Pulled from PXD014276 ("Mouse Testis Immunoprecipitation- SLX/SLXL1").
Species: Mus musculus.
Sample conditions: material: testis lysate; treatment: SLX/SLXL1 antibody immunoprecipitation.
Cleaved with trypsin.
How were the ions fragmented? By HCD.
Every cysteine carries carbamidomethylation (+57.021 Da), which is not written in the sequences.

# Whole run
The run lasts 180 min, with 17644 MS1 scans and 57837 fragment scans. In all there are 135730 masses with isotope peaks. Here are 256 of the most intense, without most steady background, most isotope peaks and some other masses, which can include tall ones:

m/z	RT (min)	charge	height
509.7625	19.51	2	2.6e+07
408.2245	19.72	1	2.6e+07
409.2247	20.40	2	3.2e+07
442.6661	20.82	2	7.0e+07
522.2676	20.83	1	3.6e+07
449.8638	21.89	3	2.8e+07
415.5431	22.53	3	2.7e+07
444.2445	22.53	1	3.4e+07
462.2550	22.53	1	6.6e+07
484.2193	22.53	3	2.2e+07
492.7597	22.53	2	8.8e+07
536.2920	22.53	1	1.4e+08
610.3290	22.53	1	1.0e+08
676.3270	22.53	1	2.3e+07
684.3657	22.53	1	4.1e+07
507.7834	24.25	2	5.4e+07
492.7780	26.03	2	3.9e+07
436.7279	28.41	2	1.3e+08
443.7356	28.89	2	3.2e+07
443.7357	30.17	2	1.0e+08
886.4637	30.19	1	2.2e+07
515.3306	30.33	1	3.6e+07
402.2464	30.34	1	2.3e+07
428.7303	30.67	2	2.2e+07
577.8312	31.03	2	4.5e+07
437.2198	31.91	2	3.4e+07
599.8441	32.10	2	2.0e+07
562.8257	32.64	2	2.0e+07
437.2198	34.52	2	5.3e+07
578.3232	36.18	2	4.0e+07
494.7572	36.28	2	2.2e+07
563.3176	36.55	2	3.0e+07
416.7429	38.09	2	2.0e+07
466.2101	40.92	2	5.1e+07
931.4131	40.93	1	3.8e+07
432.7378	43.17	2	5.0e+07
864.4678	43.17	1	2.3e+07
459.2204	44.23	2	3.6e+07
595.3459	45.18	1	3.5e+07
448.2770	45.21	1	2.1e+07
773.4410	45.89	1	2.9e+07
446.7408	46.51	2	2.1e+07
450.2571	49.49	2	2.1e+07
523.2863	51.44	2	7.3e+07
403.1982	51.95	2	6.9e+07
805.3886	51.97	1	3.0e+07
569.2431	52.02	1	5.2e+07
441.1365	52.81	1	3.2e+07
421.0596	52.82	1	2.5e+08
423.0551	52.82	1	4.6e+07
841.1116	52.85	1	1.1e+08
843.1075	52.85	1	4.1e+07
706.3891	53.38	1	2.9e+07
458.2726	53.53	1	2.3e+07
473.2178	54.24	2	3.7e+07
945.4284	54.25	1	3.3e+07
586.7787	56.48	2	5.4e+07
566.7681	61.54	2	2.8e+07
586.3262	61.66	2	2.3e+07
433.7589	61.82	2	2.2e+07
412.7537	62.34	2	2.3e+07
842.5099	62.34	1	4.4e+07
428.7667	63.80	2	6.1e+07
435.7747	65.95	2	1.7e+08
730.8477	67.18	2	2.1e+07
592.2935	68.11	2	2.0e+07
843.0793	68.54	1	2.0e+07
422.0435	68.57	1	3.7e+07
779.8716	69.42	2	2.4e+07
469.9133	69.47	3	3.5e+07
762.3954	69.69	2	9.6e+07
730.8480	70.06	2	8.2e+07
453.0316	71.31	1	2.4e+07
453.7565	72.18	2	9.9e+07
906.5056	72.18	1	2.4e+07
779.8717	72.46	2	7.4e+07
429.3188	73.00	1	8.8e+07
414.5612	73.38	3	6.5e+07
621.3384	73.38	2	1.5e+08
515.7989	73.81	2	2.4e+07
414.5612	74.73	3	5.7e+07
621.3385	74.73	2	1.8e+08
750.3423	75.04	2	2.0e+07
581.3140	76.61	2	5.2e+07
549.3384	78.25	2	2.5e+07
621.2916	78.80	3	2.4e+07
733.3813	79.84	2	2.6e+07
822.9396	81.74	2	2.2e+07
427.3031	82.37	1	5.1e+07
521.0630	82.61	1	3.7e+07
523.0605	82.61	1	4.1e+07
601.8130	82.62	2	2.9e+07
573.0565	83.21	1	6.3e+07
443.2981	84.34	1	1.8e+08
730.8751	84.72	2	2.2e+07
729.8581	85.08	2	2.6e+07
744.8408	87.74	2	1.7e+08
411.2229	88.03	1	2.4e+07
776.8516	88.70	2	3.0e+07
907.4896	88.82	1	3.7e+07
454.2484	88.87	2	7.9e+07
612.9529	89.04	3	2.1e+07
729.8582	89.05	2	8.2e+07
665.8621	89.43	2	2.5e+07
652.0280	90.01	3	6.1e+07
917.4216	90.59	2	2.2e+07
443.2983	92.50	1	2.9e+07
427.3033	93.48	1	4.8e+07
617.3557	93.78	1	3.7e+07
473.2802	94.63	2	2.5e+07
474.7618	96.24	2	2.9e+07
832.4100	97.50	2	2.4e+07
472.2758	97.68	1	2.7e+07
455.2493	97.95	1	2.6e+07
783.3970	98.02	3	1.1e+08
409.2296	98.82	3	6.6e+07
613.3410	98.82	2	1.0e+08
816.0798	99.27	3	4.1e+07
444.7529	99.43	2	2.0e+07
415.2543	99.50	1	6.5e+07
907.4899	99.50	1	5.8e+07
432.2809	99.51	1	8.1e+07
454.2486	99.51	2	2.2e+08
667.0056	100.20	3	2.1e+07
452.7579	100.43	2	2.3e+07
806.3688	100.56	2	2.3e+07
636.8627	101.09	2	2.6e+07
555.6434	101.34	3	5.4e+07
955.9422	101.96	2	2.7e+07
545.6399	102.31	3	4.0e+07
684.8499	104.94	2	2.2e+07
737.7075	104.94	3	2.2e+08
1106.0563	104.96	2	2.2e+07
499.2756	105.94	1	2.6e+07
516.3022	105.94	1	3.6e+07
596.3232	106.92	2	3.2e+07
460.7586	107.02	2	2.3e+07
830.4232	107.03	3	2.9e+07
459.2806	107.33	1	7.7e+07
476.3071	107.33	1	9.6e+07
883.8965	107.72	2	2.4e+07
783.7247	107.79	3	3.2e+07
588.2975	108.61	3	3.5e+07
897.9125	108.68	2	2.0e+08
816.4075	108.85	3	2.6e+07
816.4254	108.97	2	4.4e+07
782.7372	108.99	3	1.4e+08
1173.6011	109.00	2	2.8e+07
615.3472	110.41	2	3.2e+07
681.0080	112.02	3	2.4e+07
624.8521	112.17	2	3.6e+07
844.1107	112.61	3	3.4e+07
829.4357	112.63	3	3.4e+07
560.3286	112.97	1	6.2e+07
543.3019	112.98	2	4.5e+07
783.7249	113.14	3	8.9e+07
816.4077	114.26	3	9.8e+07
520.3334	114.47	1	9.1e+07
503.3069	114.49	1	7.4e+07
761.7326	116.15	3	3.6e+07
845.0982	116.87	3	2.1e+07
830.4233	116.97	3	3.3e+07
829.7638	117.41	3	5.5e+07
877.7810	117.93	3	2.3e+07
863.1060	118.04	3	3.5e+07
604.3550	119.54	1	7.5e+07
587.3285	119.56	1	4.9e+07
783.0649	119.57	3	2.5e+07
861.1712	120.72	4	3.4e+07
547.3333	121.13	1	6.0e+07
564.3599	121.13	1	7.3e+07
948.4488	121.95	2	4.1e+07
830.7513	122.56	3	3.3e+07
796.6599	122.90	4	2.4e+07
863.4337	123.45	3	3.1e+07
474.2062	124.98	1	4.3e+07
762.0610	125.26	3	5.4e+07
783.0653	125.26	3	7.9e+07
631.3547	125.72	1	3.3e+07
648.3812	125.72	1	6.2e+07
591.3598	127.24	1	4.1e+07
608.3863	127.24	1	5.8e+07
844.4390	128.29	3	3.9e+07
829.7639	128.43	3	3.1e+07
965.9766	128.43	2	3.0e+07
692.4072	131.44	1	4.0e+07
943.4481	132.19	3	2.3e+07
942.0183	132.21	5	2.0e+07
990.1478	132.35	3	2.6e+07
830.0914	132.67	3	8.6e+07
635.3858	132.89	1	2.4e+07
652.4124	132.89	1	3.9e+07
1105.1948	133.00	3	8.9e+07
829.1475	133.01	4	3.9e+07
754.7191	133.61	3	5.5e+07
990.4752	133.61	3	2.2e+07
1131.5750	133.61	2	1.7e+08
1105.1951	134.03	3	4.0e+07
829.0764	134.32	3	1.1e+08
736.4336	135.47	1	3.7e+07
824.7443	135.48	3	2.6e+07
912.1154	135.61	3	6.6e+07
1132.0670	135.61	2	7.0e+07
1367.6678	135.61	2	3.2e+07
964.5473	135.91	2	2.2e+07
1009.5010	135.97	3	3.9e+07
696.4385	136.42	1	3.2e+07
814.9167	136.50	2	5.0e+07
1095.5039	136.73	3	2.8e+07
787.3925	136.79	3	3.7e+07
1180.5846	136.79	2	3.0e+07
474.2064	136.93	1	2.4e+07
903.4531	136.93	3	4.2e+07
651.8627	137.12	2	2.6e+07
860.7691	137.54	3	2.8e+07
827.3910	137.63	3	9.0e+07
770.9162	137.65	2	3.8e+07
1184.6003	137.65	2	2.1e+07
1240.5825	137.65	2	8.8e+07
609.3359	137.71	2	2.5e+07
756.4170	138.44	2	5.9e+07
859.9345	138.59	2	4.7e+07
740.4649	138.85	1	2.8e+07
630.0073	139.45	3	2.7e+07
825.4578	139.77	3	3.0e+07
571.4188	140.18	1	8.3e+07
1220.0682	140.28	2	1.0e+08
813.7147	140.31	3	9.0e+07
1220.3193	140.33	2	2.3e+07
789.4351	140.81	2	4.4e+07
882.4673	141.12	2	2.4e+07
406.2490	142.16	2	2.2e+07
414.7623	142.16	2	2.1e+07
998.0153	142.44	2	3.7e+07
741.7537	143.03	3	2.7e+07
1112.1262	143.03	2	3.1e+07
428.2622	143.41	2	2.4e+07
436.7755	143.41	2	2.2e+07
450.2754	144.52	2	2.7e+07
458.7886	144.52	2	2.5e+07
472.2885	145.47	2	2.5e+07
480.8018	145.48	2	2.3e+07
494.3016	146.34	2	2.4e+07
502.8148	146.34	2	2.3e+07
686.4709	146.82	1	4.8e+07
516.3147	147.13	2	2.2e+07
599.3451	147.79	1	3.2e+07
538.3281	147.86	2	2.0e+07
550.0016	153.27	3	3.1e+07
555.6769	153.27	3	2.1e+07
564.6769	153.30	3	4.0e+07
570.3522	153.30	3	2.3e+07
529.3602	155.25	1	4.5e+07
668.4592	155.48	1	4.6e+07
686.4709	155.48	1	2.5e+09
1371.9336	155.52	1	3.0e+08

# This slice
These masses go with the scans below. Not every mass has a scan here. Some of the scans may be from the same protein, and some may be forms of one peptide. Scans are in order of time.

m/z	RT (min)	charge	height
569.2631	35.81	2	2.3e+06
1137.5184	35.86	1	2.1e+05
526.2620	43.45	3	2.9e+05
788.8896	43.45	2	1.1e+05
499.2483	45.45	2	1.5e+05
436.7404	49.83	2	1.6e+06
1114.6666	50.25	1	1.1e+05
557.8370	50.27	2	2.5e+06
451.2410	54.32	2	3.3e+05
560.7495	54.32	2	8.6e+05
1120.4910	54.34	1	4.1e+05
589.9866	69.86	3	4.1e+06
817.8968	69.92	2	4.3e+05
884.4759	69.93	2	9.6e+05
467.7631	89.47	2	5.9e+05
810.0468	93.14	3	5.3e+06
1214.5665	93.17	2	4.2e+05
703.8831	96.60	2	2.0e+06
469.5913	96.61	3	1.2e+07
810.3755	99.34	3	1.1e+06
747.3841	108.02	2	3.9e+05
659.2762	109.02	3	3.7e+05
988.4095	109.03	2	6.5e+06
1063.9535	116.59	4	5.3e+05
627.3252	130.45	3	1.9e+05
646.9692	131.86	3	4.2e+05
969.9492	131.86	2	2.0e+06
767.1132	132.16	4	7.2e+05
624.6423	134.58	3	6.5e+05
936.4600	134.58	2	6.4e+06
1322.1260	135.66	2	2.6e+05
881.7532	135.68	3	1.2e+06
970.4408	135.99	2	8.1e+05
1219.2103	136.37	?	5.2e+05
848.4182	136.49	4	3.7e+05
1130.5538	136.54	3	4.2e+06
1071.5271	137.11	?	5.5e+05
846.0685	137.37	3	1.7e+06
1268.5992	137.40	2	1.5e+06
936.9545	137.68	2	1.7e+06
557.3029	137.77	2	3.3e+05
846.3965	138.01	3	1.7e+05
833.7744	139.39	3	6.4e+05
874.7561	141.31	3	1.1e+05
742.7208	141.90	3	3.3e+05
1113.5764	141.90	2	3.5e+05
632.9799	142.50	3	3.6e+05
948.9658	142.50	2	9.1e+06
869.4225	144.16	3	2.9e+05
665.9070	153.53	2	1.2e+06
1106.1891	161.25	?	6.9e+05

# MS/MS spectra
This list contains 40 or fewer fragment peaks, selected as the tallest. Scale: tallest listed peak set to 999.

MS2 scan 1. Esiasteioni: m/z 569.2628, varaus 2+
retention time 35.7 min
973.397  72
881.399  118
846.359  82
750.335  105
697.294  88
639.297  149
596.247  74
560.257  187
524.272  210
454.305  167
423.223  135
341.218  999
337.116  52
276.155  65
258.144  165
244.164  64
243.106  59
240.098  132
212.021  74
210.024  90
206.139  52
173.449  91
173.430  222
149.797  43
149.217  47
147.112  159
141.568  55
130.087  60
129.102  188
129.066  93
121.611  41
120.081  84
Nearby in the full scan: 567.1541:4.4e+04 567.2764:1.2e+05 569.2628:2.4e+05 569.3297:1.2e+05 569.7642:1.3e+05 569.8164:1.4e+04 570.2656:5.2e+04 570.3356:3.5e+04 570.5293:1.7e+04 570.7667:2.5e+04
Sequences that fit:
* QQNQDTFEK: very strong, 99%
Labelled peaks: 524.272 is y4, 129.102 is y1-H2O, 560.257 is precursor-H2O^2, 258.144 is y2-H2O, 147.112 is y1, 639.297 is y5, 423.223 is y3, 240.098 is b2-NH3, 881.399 is y7, 750.335 is y6-NH3, 697.294 is b6-H2O, 120.081 is imm F, 596.247 is b5-H2O, 973.397 is b8-H2O, 276.155 is y2, 130.087 is y1-NH3, 243.106 is internal QN

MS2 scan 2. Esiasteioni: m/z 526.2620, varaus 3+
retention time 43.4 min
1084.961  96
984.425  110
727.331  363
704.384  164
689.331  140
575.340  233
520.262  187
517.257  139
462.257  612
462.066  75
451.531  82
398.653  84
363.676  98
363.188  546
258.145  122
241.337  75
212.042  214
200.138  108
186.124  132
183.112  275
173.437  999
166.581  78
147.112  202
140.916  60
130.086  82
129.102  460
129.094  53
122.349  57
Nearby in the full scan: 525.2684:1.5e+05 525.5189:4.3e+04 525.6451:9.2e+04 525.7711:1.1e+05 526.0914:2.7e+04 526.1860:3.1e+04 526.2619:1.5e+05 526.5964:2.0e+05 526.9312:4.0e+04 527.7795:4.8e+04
Sequences that fit:
* QVGKESDEEIVSEK: strong, 90%
Labelled peaks: 462.257 is y4, 363.188 is y3, 129.102 is y1-H2O, 727.331 is b7-NH3, 575.340 is y5, 147.112 is y1, 520.262 is precursor-H2O^3, 704.384 is y6, 186.124 is internal GK, 258.145 is y2-H2O, 984.425 is b9-H2O, 200.138 is a2, 363.676 is b7-H2O^2, 130.086 is y1-NH3

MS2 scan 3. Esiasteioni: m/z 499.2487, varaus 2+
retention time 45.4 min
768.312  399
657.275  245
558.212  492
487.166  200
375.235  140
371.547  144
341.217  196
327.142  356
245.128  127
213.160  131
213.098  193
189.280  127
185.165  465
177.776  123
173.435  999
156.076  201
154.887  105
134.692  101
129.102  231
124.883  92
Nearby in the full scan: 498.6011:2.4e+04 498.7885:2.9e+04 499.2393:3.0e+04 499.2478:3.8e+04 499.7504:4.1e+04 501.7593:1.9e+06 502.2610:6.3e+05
Sequences that fit:
* VIQVACGGGH: very strong, 99%
Labelled peaks: 558.212 is y6, 185.165 is a2, 768.312 is y8-NH3, 327.142 is y4, 657.275 is y7, 156.076 is y1, 487.166 is y5, 341.217 is b3, 213.098 is y2, 213.160 is b2

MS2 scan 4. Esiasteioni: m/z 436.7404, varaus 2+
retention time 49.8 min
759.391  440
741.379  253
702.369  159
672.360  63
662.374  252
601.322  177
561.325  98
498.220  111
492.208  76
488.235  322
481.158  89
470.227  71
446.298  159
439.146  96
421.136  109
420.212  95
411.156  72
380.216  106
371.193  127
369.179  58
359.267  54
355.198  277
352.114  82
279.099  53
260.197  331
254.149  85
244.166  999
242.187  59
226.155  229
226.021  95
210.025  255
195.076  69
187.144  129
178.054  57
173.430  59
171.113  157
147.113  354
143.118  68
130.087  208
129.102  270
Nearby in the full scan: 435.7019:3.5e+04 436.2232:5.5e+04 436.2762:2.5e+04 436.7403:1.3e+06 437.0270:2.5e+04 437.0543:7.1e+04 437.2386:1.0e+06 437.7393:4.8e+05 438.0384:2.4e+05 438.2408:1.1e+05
Sequences that fit:
* LGTIDEPK: very strong, 99%
Labelled peaks: 244.166 is y2, 759.391 is y7, 147.113 is y1, 488.235 is y4, 355.198 is y3-H2O, 129.102 is y1-H2O, 741.379 is y7-H2O, 226.155 is y2-H2O, 130.087 is y1-NH3, 601.322 is y5, 702.369 is y6, 171.113 is b2, 371.193 is y7-H2O^2, 254.149 is b3-H2O, 470.227 is y4-H2O, 143.118 is a2

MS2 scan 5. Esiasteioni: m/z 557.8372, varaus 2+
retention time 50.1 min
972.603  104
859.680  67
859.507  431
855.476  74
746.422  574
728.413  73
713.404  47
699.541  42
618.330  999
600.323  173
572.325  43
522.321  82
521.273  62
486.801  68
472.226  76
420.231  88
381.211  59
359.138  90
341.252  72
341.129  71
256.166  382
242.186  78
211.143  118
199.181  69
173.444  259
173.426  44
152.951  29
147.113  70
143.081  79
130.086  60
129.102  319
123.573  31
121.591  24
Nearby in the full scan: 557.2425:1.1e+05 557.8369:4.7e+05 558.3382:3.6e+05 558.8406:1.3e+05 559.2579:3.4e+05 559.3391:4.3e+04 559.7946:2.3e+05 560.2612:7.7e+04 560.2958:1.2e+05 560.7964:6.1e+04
Sequences that fit:
* AAIIKPTCIK: very strong, 99%
Labelled peaks: 618.330 is y5, 746.422 is y6, 859.507 is y7, 256.166 is b3, 129.102 is y1-H2O, 600.323 is y5-H2O, 972.603 is y8, 359.138 is internal PTC, 420.231 is y3, 522.321 is y9^2, 143.081 is b2, 242.186 is y2-H2O, 472.226 is internal PTCI, 855.476 is b8, 728.413 is y6-H2O, 341.129 is internal PTC-H2O, 147.113 is y1, 486.801 is y8^2, 521.273 is y4, 130.086 is y1-NH3

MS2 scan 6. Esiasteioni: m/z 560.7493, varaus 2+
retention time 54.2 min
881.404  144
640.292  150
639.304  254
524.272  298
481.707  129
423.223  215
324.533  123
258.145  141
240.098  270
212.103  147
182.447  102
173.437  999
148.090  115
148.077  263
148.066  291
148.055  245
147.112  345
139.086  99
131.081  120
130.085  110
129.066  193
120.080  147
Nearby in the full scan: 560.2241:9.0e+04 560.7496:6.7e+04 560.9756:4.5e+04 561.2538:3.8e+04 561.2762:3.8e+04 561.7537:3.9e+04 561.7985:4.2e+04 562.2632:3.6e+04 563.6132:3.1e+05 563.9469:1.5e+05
Compared with scan 1, the neutral mass is about 17.03 Da lighter. Shared peaks include scan 1's y1, y3, y4, y5 and y7.
Sequences that fit:
* [Gln->pyro-Glu]-QQNQDTFEK: very strong, 99%
Labelled peaks: 147.112 is y1, 524.272 is y4, 240.098 is b2, 639.304 is y5, 423.223 is y3, 120.080 is imm F, 212.103 is a2, 881.404 is y7, 258.145 is y2-H2O, 130.085 is y1-NH3

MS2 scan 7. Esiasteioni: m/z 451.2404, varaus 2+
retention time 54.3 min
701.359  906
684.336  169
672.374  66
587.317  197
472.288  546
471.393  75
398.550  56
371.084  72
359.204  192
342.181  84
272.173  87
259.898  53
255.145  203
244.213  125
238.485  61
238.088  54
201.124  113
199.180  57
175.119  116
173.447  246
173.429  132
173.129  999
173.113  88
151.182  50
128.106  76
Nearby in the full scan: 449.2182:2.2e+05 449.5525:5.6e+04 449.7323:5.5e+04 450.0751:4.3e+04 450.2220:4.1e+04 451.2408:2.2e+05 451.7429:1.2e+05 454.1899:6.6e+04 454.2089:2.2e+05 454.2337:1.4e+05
Sequences that fit:
* SINDLSPR: very strong, 99%
Labelled peaks: 173.129 is a2, 701.359 is y6, 472.288 is y4, 255.145 is y2-NH3, 587.317 is y5, 359.204 is y3, 684.336 is y6-NH3, 175.119 is y1, 201.124 is b2, 272.173 is y2, 342.181 is y3-NH3

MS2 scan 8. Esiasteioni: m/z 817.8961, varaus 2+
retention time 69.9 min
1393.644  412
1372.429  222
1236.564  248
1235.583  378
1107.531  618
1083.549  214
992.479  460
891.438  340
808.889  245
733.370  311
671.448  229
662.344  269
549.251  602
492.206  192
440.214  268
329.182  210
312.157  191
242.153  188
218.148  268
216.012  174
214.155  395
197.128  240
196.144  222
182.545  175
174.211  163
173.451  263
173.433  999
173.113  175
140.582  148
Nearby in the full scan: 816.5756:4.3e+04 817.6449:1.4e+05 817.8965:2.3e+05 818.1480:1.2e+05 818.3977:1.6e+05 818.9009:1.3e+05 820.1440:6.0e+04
Sequences that fit:
* QLSAGAN[Deamidated]TSAALTEDGK: very strong, 99%
Labelled peaks: 1107.531 is y11, 549.251 is y5, 992.479 is y10, 1393.644 is y15, 214.155 is a2, 1235.583 is y13, 891.438 is y9, 733.370 is y7, 662.344 is y6, 440.214 is b5-NH3, 808.889 is precursor-H2O^2, 329.182 is b3, 312.157 is b3-NH3, 242.153 is b2

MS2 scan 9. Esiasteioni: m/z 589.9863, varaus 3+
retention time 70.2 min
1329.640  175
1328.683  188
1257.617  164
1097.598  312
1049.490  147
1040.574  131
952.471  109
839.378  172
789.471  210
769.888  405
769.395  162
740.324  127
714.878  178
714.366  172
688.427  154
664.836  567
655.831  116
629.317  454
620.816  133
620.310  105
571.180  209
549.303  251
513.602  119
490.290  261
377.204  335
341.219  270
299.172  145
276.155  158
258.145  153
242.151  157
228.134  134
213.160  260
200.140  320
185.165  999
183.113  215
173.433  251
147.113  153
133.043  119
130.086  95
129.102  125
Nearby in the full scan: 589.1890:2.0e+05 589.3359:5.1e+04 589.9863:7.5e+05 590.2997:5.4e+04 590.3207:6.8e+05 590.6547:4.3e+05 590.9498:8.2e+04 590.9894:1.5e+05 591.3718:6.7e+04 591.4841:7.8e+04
Compared with scan 3, this peptide measures about 770.45 Da heavier. Shared peaks include that scan's b2 and b3. Moved by the same mass: that scan's y4 to 1097.598 (y11 here), y5 to 1257.617 (y12 here).
Sequences that fit:
* VIQVACGGGHTVVLTEK: very strong, 99%
Labelled peaks: 185.165 is a2, 664.836 is y13^2, 629.317 is y12^2, 769.888 is y15-NH3^2, 377.204 is y3, 200.140 is internal QV-CO, 1097.598 is y11, 341.219 is b3, 490.290 is y4, 213.160 is b2, 549.303 is y11^2, 789.471 is y7, 714.366 is y14^2, 1257.617 is y12, 769.395 is y15-H2O^2, 276.155 is y2, 242.151 is internal IQ, 688.427 is y6, 147.113 is y1, 258.145 is y2-H2O, 299.172 is internal QVA, 228.134 is internal QV, 620.816 is y12-H2O^2+i, 1040.574 is y10, 129.102 is y1-H2O, 133.043 is imm C(cam), 655.831 is y13-H2O^2, 620.310 is y12-H2O^2, 130.086 is y1-NH3

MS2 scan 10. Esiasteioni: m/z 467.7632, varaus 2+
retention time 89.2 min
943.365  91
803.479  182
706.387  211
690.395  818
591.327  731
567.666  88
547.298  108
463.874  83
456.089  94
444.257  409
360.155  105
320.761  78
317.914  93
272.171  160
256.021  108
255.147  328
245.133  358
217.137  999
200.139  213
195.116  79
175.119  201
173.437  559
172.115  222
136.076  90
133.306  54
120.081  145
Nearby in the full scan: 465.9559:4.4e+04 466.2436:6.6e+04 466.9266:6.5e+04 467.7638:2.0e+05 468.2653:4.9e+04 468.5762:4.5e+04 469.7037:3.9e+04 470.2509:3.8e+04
Sequences that fit:
* MLVFATPR: very strong, 99%
Labelled peaks: 217.137 is a2, 690.395 is y6, 591.327 is y5, 444.257 is y4, 245.133 is b2, 255.147 is y2-NH3, 175.119 is y1, 803.479 is y7, 272.171 is y2, 120.081 is imm F

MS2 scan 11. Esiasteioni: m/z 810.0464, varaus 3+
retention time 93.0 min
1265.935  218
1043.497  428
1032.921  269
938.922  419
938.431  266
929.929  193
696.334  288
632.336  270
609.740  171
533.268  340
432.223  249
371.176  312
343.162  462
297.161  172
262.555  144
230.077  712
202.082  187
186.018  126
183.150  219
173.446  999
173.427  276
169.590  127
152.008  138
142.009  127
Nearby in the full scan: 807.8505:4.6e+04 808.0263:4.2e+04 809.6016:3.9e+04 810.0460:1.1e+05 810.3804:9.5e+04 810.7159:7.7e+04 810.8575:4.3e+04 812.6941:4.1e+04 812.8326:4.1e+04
Sequences that fit:
* NDIPICLSCGDEHTAIVTGNNK: strong, 90%
Labelled peaks: 230.077 is b2, 343.162 is b3, 1043.497 is y19^2, 533.268 is y5, 371.176 is internal PIC, 632.336 is y6, 938.431 is y17^2, 432.223 is y4, 202.082 is a2

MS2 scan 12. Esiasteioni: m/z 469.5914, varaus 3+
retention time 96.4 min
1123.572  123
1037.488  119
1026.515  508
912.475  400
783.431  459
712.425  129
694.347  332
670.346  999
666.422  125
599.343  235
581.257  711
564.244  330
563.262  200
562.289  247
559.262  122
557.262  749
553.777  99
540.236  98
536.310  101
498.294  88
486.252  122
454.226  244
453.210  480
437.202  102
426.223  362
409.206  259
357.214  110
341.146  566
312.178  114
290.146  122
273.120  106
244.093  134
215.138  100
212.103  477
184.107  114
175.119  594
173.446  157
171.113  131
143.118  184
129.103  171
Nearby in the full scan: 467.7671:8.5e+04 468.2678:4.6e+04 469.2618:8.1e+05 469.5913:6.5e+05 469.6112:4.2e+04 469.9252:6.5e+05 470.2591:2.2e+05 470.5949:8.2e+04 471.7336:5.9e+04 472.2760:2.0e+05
Sequences that fit:
* LGLPNELLMNHR: very strong, 99%
Labelled peaks: 670.346 is y5, 557.262 is y4, 175.119 is y1, 341.146 is internal PNE, 1026.515 is y8, 212.103 is internal PN, 783.431 is y6, 912.475 is y7, 426.223 is y3, 562.289 is y9^2, 143.118 is a2, 244.093 is internal NE, 171.113 is b2, 1123.572 is y9, 184.107 is internal PN-CO, 312.178 is y2, 553.777 is y9-NH3^2, 540.236 is y4-NH3

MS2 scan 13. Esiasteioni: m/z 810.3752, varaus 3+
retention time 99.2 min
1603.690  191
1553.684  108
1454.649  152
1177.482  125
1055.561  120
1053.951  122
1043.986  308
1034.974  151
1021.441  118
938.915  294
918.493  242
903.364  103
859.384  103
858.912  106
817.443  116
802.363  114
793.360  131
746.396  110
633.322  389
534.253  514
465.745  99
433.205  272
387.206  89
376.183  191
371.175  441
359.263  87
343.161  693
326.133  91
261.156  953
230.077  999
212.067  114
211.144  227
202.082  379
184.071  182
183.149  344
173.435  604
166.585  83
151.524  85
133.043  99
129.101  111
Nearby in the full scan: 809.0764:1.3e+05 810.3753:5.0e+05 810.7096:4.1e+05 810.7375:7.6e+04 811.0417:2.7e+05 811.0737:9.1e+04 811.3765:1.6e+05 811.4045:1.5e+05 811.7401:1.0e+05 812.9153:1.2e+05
Against scan 11, the neutral mass is about 0.99 Da heavier. The peaks in common include that scan's b2 and b3. Moved by the same mass, divided by the ion's charge: that scan's y4 to 433.205, y5 to 534.253, y6 to 633.322, y17^2 to 938.915, y19^2 to 1043.986.
Sequences that fit:
* NDIPICLSCGDEHTAIVTGN[Deamidated]NK: strong, 95%
* NDIPICLSCGDEHTAIVTGNN[Deamidated]K: very weak, 5%
Too few site-determining ions to place the modification firmly.
Labelled peaks under the best match: 230.077 is b2, 261.156 is y2, 343.161 is b3, 534.253 is y5, 371.175 is internal PIC, 633.322 is y6, 202.082 is a2, 183.149 is internal IP-CO, 1043.986 is y19^2, 938.915 is y17^2, 433.205 is y4, 918.493 is y9, 211.144 is internal IP, 376.183 is y3, 1603.690 is y15, 1034.974 is y19-H2O^2, 793.360 is y15-H2O^2, 1055.561 is y10, 817.443 is y8, 212.067 is b2-H2O, 802.363 is y15^2, 129.101 is y1-H2O, 746.396 is y7, 133.043 is imm C(cam), 326.133 is b3-NH3, 387.206 is internal ICL

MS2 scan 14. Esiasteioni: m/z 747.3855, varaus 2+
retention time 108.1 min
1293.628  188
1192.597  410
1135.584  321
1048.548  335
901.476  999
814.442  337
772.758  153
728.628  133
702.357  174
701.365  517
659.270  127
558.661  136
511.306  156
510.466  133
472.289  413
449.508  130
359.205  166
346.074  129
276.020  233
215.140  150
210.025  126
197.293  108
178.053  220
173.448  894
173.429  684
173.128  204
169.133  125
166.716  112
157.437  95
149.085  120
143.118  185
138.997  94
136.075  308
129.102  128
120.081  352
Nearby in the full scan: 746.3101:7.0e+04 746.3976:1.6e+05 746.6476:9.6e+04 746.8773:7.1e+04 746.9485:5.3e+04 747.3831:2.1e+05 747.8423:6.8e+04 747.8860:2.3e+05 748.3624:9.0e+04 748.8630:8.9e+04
Against scan 7, this peptide measures about 592.29 Da heavier. Recurring here: scan 7's y3, y4 and y6.
Sequences that fit:
* ISTGSFSINDLSPR: very strong, 99%
Labelled peaks: 901.476 is y8, 701.365 is y6, 472.289 is y4, 1192.597 is y11, 120.081 is imm F, 814.442 is y7, 1048.548 is y9, 1135.584 is b11, 173.128 is a2, 1293.628 is y12, 359.205 is y3

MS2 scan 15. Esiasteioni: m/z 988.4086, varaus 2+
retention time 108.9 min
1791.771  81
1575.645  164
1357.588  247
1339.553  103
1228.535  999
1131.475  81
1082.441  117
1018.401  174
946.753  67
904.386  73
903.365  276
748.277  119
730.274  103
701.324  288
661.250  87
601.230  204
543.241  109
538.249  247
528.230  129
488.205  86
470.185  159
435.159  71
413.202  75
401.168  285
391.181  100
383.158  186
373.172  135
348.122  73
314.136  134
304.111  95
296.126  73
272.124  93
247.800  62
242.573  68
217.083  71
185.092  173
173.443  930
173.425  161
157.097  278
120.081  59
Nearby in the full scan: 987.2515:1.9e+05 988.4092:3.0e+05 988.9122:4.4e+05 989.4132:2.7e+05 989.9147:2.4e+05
Sequences that fit:
* SPSESMEPLDSDYFEDK: very strong, 99%
Labelled peaks: 1228.535 is y10, 701.324 is y5, 401.168 is b4, 157.097 is a2, 903.365 is y7, 538.249 is y4, 1357.588 is y11, 601.230 is b6-H2O, 383.158 is b4-H2O, 1018.401 is y8, 185.092 is b2, 1575.645 is y13, 470.185 is b5-H2O, 373.172 is y3-H2O, 314.136 is internal PSE, 528.230 is internal PLDSD, 748.277 is b7, 730.274 is b7-H2O, 1339.553 is y11-H2O, 391.181 is y3, 304.111 is internal SES, 272.124 is b3, 661.250 is internal PSESME, 488.205 is b5, 1131.475 is y9, 413.202 is internal PLDS, 348.122 is internal ESM, 296.126 is internal PSE-H2O, 217.083 is internal SE, 120.081 is imm F

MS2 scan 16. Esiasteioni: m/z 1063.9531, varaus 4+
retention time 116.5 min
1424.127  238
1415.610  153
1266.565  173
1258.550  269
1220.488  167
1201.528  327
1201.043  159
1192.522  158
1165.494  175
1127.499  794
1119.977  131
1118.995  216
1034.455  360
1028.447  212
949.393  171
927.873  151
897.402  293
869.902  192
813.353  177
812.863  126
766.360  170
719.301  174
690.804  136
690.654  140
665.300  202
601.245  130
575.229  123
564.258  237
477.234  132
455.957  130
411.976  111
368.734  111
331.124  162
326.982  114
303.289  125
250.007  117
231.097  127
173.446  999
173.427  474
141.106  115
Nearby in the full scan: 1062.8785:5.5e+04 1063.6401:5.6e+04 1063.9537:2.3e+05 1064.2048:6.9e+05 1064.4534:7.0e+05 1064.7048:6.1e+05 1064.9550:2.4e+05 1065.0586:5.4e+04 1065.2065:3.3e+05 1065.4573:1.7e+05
Sequences that fit:
* MNKDTETENSSAVDSENFGETNDILNMTHMMTTSSNEK: strong, 90%
Labelled peaks: 1127.499 is y20^2, 1034.455 is y18^2, 897.402 is y8, 564.258 is y5, 1118.995 is y20-NH3^2, 1028.447 is y9, 665.300 is y6, 1165.494 is y10, 719.301 is b6, 1266.565 is y11, 949.393 is b8, 766.360 is y7, 1220.488 is b11-NH3, 331.124 is internal ENS, 1201.043 is y21^2, 1192.522 is y21-NH3^2, 477.234 is y4, 231.097 is internal TE, 812.863 is y14^2

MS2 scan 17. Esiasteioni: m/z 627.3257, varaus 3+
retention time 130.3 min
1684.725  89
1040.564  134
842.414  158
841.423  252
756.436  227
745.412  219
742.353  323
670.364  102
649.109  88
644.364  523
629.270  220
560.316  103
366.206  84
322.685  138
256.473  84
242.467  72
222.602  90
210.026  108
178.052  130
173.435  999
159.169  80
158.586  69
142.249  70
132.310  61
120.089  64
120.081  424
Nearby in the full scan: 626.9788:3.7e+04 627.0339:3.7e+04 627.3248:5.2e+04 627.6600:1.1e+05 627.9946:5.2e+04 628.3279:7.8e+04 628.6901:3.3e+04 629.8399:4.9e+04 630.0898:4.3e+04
Sequences that fit:
* DTFHQIVFFTPADTIK: strong, 90%
Labelled peaks: 644.364 is y6, 120.081 is imm F, 742.353 is b6, 841.423 is b7, 629.270 is b5, 745.412 is y7, 322.685 is y6^2

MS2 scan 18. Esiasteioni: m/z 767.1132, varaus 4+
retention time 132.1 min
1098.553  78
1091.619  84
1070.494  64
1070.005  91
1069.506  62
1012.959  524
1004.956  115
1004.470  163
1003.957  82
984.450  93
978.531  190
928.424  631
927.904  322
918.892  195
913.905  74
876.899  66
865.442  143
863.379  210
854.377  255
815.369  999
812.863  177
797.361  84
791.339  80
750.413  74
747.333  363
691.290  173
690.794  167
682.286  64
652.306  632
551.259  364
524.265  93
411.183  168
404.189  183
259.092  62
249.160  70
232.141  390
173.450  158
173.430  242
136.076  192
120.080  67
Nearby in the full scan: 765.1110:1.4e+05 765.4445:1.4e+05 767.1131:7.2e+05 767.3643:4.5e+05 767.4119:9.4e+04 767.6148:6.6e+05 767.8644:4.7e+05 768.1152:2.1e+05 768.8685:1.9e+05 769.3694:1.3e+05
Sequences that fit:
* ICHISCGENHTALMTELGLLYTFGDGR: very strong, 99%
Labelled peaks: 815.369 is y7, 652.306 is y6, 1012.959 is b18^2, 232.141 is y2, 551.259 is y5, 747.333 is b13^2, 927.904 is b16^2, 854.377 is b15-H2O^2, 863.379 is b15^2, 918.892 is b16-H2O^2, 136.076 is imm Y, 404.189 is y4, 812.863 is b14^2, 691.290 is b12^2+i, 411.183 is b3, 690.794 is b12^2, 984.450 is b17^2, 524.265 is b4, 1070.005 is b19^2+i, 797.361 is y7-H2O, 1003.957 is b18-H2O^2, 1098.553 is y10, 120.080 is imm F, 682.286 is b12-NH3^2, 1069.506 is b19^2

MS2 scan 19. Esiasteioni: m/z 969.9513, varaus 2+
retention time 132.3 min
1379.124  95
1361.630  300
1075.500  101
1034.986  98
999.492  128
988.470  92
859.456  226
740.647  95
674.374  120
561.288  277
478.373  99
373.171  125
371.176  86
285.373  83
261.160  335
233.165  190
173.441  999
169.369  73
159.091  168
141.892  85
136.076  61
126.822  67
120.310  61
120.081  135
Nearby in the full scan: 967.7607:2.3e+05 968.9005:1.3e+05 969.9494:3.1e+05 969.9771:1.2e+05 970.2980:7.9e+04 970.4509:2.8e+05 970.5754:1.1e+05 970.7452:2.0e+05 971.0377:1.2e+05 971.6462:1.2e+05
Sequences that fit:
* LFMWGDNSEGQIGLEDK: strong, 90%
Labelled peaks: 261.160 is b2, 1361.630 is y13, 561.288 is y5, 859.456 is y8, 233.165 is a2, 159.091 is imm W, 120.081 is imm F, 373.171 is y3-H2O, 674.374 is y6

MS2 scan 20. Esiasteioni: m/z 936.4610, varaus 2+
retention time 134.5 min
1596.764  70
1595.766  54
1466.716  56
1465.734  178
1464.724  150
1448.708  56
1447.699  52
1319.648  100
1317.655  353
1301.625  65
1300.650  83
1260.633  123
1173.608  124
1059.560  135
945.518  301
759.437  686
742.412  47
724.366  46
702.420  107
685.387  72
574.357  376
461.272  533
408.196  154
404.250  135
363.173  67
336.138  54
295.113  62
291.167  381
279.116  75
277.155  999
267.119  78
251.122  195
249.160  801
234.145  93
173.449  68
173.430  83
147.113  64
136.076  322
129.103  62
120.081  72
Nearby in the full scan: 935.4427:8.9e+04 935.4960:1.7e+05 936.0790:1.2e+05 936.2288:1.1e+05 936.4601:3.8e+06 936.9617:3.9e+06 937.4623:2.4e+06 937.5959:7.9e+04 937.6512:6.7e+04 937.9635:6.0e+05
Sequences that fit:
* LYMFGSNNWGQLGLGSK: very strong, 99%
Labelled peaks: 277.155 is b2, 249.160 is a2, 759.437 is y8, 461.272 is y5, 291.167 is y3, 574.357 is y6, 1317.655 is y13, 136.076 is imm Y, 945.518 is y9, 251.122 is internal MF-CO, 1465.734 is y14+i, 408.196 is b3, 1464.724 is y14, 1059.560 is y10, 404.250 is y4, 1173.608 is y11, 1260.633 is y12, 702.420 is y7, 234.145 is y2, 267.119 is internal YM-CO, 279.116 is internal MF, 685.387 is y7-NH3, 120.081 is imm F, 1596.764 is y15+i, 147.113 is y1, 295.113 is internal YM, 129.103 is y1-H2O, 1448.708 is y14-NH3+i, 336.138 is internal MFG, 1595.766 is y15, 1447.699 is y14-NH3, 742.412 is y8-NH3

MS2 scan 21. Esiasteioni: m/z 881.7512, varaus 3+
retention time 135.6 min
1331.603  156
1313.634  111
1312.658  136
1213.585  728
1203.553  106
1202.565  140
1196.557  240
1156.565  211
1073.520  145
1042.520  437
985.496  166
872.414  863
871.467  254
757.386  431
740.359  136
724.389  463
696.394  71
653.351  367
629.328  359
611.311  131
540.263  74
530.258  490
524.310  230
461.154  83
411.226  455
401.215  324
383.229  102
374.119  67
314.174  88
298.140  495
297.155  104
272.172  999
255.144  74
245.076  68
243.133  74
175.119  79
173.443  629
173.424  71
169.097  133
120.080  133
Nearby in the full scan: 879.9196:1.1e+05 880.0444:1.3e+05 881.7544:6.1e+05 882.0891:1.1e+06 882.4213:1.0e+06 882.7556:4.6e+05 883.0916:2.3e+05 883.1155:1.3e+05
Sequences that fit:
* PAEILEAFSDEEVGNGLDQVEEPR: very strong, 99%
Labelled peaks: 272.172 is y2, 872.414 is y7, 1213.585 is y11, 298.140 is b3, 530.258 is y4, 724.389 is b7, 411.226 is b4, 1042.520 is y9, 757.386 is y6, 653.351 is b6, 629.328 is y5, 401.215 is y3, 871.467 is b8, 1196.557 is y11-NH3, 524.310 is b5, 1156.565 is y10, 985.496 is y8, 1331.603 is b12, 1073.520 is b10, 1202.565 is b11, 1312.658 is y12, 740.359 is y6-NH3, 120.080 is imm F, 169.097 is b2, 611.311 is y5-H2O, 383.229 is a4, 314.174 is internal AEI, 461.154 is internal SDEE, 175.119 is y1, 243.133 is internal EI, 255.144 is y2-NH3, 696.394 is a7, 245.076 is internal DE, 374.119 is internal DEE

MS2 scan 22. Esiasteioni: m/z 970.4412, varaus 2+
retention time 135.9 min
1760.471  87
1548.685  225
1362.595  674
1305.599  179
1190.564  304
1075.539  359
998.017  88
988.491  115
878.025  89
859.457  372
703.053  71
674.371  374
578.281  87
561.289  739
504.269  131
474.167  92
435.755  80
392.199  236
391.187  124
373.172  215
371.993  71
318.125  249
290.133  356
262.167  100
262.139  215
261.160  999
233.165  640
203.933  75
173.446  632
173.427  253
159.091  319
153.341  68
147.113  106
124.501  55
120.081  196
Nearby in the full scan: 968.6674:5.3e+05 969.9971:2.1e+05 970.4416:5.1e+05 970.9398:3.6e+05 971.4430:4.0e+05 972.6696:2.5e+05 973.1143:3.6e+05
Against scan 19, this peptide measures about 0.98 Da heavier. The peaks in common include scan 19's b2, y5, y6 and y8. Shifted by that mass: scan 19's y13 to 1362.595.
Sequences that fit:
* LFMWGDN[Deamidated]SEGQIGLEDK: very strong, 99%
Labelled peaks: 261.160 is b2, 561.289 is y5, 1362.595 is y13, 233.165 is a2, 674.371 is y6, 859.457 is y8, 1075.539 is y10, 290.133 is internal MW-CO, 159.091 is imm W, 1190.564 is y11, 318.125 is internal MW, 392.199 is b3, 1548.685 is y14, 262.139 is y2, 373.172 is y3-H2O, 120.081 is imm F, 1305.599 is y12, 504.269 is y4, 391.187 is y3, 988.491 is y9, 147.113 is y1, 578.281 is b4

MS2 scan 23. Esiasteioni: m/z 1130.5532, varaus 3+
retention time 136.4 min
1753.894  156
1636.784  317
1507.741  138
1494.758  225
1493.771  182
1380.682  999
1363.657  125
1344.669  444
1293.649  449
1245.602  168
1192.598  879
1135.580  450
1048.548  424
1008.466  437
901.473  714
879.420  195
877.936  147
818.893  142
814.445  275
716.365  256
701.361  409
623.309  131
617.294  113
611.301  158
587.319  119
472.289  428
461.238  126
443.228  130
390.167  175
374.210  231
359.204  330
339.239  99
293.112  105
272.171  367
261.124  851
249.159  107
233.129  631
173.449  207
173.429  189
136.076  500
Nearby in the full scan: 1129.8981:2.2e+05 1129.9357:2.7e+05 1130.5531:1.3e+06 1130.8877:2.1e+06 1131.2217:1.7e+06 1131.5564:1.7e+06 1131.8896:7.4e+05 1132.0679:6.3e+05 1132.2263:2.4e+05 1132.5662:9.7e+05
Against scan 14, this peptide measures about 1895.88 Da heavier. Shared peaks include scan 14's y3, y4, y6, y7, y8, y9, y11 and y12.
Sequences that fit:
* LGTIDEPKFEDVYEPYISTGSFSINDLSPR: very strong, 99%
Labelled peaks: 1380.682 is y13, 1192.598 is y11, 261.124 is internal PY, 901.473 is y8, 233.129 is internal PY-CO, 136.076 is imm Y, 1135.580 is y10, 1293.649 is y12, 1344.669 is b12, 472.289 is y4, 1048.548 is y9, 701.361 is y6, 272.171 is y2, 359.204 is y3, 1636.784 is b14, 814.445 is y7, 716.365 is internal PKFEDV, 374.210 is internal PYI, 1493.771 is y14, 390.167 is internal YEP, 1245.602 is b11, 611.301 is b6-H2O, 1753.894 is y16, 818.893 is b14^2, 1507.741 is b13, 623.309 is b11^2, 461.238 is internal PYIS, 1363.657 is y13-NH3, 587.319 is y5, 617.294 is internal PKFED, 293.112 is internal YE

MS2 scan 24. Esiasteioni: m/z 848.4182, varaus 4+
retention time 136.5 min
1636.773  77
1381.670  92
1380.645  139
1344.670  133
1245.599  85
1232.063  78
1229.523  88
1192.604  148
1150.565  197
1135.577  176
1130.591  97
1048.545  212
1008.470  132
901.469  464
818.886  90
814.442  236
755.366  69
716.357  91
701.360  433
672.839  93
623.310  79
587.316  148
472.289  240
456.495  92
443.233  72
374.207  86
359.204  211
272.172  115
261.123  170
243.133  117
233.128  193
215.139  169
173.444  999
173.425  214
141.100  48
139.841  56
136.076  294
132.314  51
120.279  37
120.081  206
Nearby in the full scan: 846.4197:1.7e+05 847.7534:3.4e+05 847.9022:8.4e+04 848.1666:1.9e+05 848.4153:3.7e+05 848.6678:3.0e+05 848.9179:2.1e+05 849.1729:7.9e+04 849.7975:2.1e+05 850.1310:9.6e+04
Sequences that fit:
* LGTIDEPKFEDVYEPYISTGSFSINDLSPR isolated at M+1: strong, 90%
Labelled peaks: 901.469 is y8, 701.360 is y6, 136.076 is imm Y, 472.289 is y4, 814.442 is y7, 1048.545 is y9, 359.204 is y3, 120.081 is imm F, 233.128 is internal PY-CO, 1135.577 is y10, 261.123 is internal PY, 215.139 is internal TI, 587.316 is y5, 1192.604 is y11, 1344.670 is b12, 272.172 is y2, 672.839 is b12^2, 716.357 is internal PKFEDV, 818.886 is b14^2, 374.207 is internal PYI, 1245.599 is b11, 623.310 is b11^2, 1636.773 is b14

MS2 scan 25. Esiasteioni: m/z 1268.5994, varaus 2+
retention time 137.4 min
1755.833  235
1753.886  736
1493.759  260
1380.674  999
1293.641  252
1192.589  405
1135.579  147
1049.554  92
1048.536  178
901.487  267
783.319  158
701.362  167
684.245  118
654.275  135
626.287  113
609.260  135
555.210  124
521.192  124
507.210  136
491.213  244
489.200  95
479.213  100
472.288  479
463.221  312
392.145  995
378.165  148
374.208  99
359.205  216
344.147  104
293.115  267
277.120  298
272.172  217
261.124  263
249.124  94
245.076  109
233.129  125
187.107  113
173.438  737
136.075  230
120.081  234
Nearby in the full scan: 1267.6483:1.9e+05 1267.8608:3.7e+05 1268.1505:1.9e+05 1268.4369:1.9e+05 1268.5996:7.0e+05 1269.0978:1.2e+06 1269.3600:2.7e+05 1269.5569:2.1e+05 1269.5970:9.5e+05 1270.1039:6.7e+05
Compared with scan 23, the neutral mass is about 853.45 Da lighter. The peaks in common include that scan's y8, y9, y10, y11, y12, y13, y14 and y16. Moved by the same mass: that scan's b11 to 392.145 (b3 here), b12 to 491.213 (b4 here), b13 to 654.275 (b5 here), b14 to 783.319 (b6 here).
Sequences that fit:
* FEDVYEPYISTGSFSINDLSPR: very strong, 99%
Labelled peaks: 1380.674 is y13, 392.145 is b3, 1753.886 is y16, 472.288 is y4, 1192.589 is y11, 463.221 is a4, 277.120 is b2, 293.115 is internal YE, 901.487 is y8, 261.124 is internal PY, 1493.759 is y14, 1293.641 is y12, 491.213 is b4, 120.081 is imm F, 136.075 is imm Y, 272.172 is y2, 359.205 is y3, 1048.536 is y9, 701.362 is y6, 783.319 is b6, 378.165 is internal DVY, 1135.579 is y10, 507.210 is internal EDVY, 654.275 is b5, 233.129 is internal PY-CO, 245.076 is internal ED, 344.147 is internal EDV, 374.208 is internal PYI, 249.124 is a2

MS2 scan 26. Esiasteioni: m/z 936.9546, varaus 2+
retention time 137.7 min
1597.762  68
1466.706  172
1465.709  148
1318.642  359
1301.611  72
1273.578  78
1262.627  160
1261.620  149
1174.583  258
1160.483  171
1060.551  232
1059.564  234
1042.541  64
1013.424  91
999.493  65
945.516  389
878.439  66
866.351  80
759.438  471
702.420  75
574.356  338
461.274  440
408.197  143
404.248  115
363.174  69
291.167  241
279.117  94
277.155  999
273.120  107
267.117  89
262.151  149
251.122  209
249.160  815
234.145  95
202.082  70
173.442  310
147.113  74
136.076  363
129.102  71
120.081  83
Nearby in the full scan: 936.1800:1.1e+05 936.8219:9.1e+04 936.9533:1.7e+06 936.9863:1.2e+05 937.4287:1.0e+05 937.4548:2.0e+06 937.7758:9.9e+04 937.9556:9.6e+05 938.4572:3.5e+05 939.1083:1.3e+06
Against scan 20, the neutral mass is about 0.99 Da heavier. Recurring here: scan 20's y3, y4, y5, y6, y7, y8, y9 and y10. Shifted by that mass: that scan's y11 to 1174.583, y12 to 1261.620, y13 to 1318.642, y14 to 1465.709.
Sequences that fit:
* LYMFGSN[Deamidated]NWGQLGLGSK: moderate, 70%
* LYMFGSNN[Deamidated]WGQLGLGSK: very weak, 30%
Too few site-determining ions to place the modification firmly.
Labelled peaks under the best match: 277.155 is b2, 249.160 is a2, 759.438 is y8, 461.274 is y5, 945.516 is y9, 136.076 is imm Y, 1318.642 is y13, 574.356 is y6, 1174.583 is y11, 291.167 is y3, 1059.564 is y10, 251.122 is internal MF-CO, 1466.706 is y14+i, 1262.627 is y12+i, 1261.620 is y12, 1465.709 is y14, 408.197 is b3, 404.248 is y4, 234.145 is y2, 279.117 is internal MF, 120.081 is imm F, 702.420 is y7, 147.113 is y1, 1301.611 is y13-NH3, 129.102 is y1-H2O, 1042.541 is y10-NH3

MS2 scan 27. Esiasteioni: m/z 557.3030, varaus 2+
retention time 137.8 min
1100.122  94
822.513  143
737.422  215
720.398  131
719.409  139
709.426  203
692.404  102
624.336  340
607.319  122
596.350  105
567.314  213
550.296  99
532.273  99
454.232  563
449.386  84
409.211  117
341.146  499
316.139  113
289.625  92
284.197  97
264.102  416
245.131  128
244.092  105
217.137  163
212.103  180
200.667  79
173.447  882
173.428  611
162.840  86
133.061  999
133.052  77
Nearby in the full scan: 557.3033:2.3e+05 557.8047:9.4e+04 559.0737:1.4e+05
Sequences that fit:
* LGLPNELLMN: very strong, 99%
Labelled peaks: 133.061 is y1, 454.232 is internal LPNE, 341.146 is internal PNE, 264.102 is y2, 624.336 is b6, 737.422 is b7, 567.314 is internal PNELL, 709.426 is a7, 719.409 is b7-H2O, 720.398 is b7-NH3, 284.197 is b3

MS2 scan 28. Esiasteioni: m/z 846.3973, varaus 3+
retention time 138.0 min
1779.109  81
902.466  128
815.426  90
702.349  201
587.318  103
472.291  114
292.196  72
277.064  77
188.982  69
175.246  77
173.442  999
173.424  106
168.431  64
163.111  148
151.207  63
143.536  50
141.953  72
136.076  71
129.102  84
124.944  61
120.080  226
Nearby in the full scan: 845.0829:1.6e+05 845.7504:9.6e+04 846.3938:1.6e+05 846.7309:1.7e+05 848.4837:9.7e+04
Against scan 25, the neutral mass is about 0.99 Da heavier. Shared peaks include scan 25's y4. Shifted by that mass: scan 25's y6 to 702.349, y8 to 902.466.
Sequences that fit:
* FEDVYEPYISTGSFSIN[Deamidated]DLSPR: weak, 60%
Labelled peaks: 120.080 is imm F, 702.349 is y6, 902.466 is y8, 472.291 is y4, 587.318 is y5, 815.426 is y7, 136.076 is imm Y

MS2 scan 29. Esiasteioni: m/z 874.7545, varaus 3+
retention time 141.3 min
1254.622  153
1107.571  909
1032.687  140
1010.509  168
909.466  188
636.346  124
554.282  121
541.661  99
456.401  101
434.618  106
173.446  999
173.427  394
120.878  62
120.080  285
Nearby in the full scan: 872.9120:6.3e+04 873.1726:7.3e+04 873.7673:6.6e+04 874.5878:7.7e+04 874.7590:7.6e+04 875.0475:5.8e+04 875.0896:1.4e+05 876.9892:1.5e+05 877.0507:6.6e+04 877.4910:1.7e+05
Sequences that fit:
* LGLGM[Oxidation]ENFTNQFFPTLCSNFLR: weak, 60%
Labelled peaks: 1107.571 is y9, 120.080 is imm F, 909.466 is y7, 1010.509 is y8, 1254.622 is y10, 636.346 is y5, 554.282 is y9^2

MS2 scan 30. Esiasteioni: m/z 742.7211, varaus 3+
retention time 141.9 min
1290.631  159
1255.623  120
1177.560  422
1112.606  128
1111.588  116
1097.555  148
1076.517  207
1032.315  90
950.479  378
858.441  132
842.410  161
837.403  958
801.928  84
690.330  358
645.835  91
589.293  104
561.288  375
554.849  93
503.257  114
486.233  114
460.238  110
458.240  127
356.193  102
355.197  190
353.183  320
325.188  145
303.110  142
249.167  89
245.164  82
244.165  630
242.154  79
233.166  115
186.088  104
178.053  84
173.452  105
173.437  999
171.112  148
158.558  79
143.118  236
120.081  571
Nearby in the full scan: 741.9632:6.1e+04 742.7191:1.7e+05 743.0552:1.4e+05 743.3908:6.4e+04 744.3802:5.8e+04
Sequences that fit:
* GLGQFGQLGLGTFLFETSEPK: very strong, 99%
Labelled peaks: 837.403 is y7, 244.165 is y2, 120.081 is imm F, 950.479 is y8, 561.288 is y5, 690.330 is y6, 143.118 is a2, 355.197 is y3-H2O, 1097.555 is y9, 171.112 is b2, 858.441 is b9, 1255.623 is y11, 1111.588 is b12-H2O, 503.257 is b5, 486.233 is b5-NH3, 460.238 is y4, 186.088 is internal GQ, 356.193 is b4

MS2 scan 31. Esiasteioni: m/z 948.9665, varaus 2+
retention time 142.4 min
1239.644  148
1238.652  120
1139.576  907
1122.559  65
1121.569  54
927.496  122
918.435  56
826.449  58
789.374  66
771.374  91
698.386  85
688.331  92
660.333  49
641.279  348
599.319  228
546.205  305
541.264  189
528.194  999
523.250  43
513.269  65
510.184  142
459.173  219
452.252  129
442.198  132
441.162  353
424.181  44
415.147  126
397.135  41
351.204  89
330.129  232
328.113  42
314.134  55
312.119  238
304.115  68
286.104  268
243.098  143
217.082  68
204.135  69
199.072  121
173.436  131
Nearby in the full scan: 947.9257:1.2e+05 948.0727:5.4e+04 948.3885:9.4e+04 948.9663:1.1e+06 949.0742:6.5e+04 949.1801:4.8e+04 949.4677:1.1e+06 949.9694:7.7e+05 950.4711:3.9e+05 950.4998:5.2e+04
Sequences that fit:
* [Acetyl]-AESESLVPDTGAVFTFGK: very strong, 99%
Labelled peaks: 528.194 is b5-H2O, 1139.576 is y11, 441.162 is b4-H2O, 641.279 is b6-H2O, 546.205 is b5, 286.104 is internal SES-H2O, 312.119 is b3-H2O, 330.129 is b3, 599.319 is y5, 459.173 is b4, 541.264 is internal PDTGAV, 243.098 is b2, 442.198 is internal PDTGA, 452.252 is y4, 927.496 is y9, 199.072 is internal ES-H2O, 1238.652 is y12, 351.204 is y3, 698.386 is y6, 204.135 is y2, 304.115 is internal SES, 217.082 is internal ES, 1122.559 is y11-NH3, 826.449 is y8, 314.134 is internal PDT, 1121.569 is y11-H2O

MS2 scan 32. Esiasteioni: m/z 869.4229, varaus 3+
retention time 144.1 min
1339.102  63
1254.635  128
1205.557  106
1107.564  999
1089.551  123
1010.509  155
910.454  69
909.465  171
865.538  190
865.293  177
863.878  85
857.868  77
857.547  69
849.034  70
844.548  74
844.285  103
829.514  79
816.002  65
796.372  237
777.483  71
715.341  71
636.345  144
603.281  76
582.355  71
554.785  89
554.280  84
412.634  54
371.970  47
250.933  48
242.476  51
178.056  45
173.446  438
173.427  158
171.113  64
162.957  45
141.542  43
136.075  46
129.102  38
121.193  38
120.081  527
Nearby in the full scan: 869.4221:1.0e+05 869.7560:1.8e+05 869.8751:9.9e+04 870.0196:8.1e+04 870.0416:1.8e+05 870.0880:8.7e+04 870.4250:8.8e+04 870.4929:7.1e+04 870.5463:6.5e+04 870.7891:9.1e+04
Sequences that fit:
* LGLGMENFTNQFFPTLCSNFLR: strong, 90%
Labelled peaks: 1107.564 is y9, 120.081 is imm F, 796.372 is y6, 909.465 is y7, 1010.509 is y8, 636.345 is y5, 1254.635 is y10, 1089.551 is y9-H2O, 1205.557 is b11, 554.785 is y9^2+i, 554.280 is y9^2, 715.341 is b7, 171.113 is b2

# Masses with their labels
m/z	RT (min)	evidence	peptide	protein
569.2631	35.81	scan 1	QQNQDTFEK	Rpgr
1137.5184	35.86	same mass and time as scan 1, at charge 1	QQNQDTFEK	Rpgr
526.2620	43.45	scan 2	QVGKESDEEIVSEK	Rpgr
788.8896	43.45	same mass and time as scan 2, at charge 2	QVGKESDEEIVSEK	Rpgr
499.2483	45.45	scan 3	VIQVACGGGH	Rpgr
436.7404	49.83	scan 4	LGTIDEPK	Rpgr
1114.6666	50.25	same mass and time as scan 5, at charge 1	AAIIKPTCIK	Rpgr
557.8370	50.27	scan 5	AAIIKPTCIK	Rpgr
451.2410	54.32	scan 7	SINDLSPR	Rpgr
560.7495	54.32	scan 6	[Gln->pyro-Glu]-QQNQDTFEK	Rpgr
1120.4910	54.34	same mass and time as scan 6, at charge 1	[Gln->pyro-Glu]-QQNQDTFEK	Rpgr
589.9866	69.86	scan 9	VIQVACGGGHTVVLTEK	Rpgr
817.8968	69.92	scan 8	QLSAGAN[Deamidated]TSAALTEDGK	Rpgr
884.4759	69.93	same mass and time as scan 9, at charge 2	VIQVACGGGHTVVLTEK	Rpgr
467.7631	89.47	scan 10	MLVFATPR	Rpgr
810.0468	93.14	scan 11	NDIPICLSCGDEHTAIVTGNNK	Rpgr
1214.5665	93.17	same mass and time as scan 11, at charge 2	NDIPICLSCGDEHTAIVTGNNK	Rpgr
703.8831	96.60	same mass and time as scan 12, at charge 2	LGLPNELLMNHR	Rpgr
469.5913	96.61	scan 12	LGLPNELLMNHR	Rpgr
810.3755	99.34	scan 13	NDIPICLSCGDEHTAIVTGN[Deamidated]NK (site uncertain)	Rpgr
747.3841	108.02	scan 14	ISTGSFSINDLSPR	Rpgr
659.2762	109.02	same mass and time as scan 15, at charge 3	SPSESMEPLDSDYFEDK	Rpgr
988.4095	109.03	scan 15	SPSESMEPLDSDYFEDK	Rpgr
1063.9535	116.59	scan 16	MNKDTETENSSAVDSENFGETNDILNMTHMMTTSSNEK	Rpgr
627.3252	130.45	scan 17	DTFHQIVFFTPADTIK	Rpgr
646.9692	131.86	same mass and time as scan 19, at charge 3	LFMWGDNSEGQIGLEDK	Rpgr
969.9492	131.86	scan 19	LFMWGDNSEGQIGLEDK	Rpgr
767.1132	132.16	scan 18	ICHISCGENHTALMTELGLLYTFGDGR	Rpgr
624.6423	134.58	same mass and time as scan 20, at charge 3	LYMFGSNNWGQLGLGSK	Rpgr
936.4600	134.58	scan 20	LYMFGSNNWGQLGLGSK	Rpgr
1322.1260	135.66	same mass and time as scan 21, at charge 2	PAEILEAFSDEEVGNGLDQVEEPR	Rpgr
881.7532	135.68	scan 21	PAEILEAFSDEEVGNGLDQVEEPR	Rpgr
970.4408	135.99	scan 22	LFMWGDN[Deamidated]SEGQIGLEDK	Rpgr
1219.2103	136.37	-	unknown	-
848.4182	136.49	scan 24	LGTIDEPKFEDVYEPYISTGSFSINDLSPR isolated at M+1	Rpgr
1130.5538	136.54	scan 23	LGTIDEPKFEDVYEPYISTGSFSINDLSPR	Rpgr
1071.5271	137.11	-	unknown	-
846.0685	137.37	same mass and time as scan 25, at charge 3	FEDVYEPYISTGSFSINDLSPR	Rpgr
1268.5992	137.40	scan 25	FEDVYEPYISTGSFSINDLSPR	Rpgr
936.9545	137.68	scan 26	LYMFGSN[Deamidated]NWGQLGLGSK (site uncertain)	Rpgr
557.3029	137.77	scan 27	LGLPNELLMN	Rpgr
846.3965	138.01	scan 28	FEDVYEPYISTGSFSIN[Deamidated]DLSPR (uncertain)	Rpgr, if the peptide is right
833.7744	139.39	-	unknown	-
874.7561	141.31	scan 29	LGLGM[Oxidation]ENFTNQFFPTLCSNFLR (uncertain)	Rpgr, if the peptide is right
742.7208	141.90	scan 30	GLGQFGQLGLGTFLFETSEPK	Rpgr
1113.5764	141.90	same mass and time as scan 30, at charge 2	GLGQFGQLGLGTFLFETSEPK	Rpgr
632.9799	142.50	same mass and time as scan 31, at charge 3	[Acetyl]-AESESLVPDTGAVFTFGK	Rpgr
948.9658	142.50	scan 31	[Acetyl]-AESESLVPDTGAVFTFGK	Rpgr
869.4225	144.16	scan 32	LGLGMENFTNQFFPTLCSNFLR	Rpgr
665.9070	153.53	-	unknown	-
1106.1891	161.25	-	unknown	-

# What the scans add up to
- Scans 1, 2, 3, 4, 5, 6, 7, 8, 9, 10, 11, 12, 13, 14, 15, 16, 17, 18, 19, 20, 21, 22, 23, 24, 25, 26, 27, 30, 31 and 32: 25 peptides of X-linked retinitis pigmentosa GTPase regulator (Rpgr, Q9R0X5). These scans cover residues 2-19, 34-82, 128-177, 222-233, 245-261, 267-287, 297-323, 327-348, 361-398, 459-513, 523-531, 572-595 and 607-620 of its 1001 residues. Scans 28 and 29 may belong here too.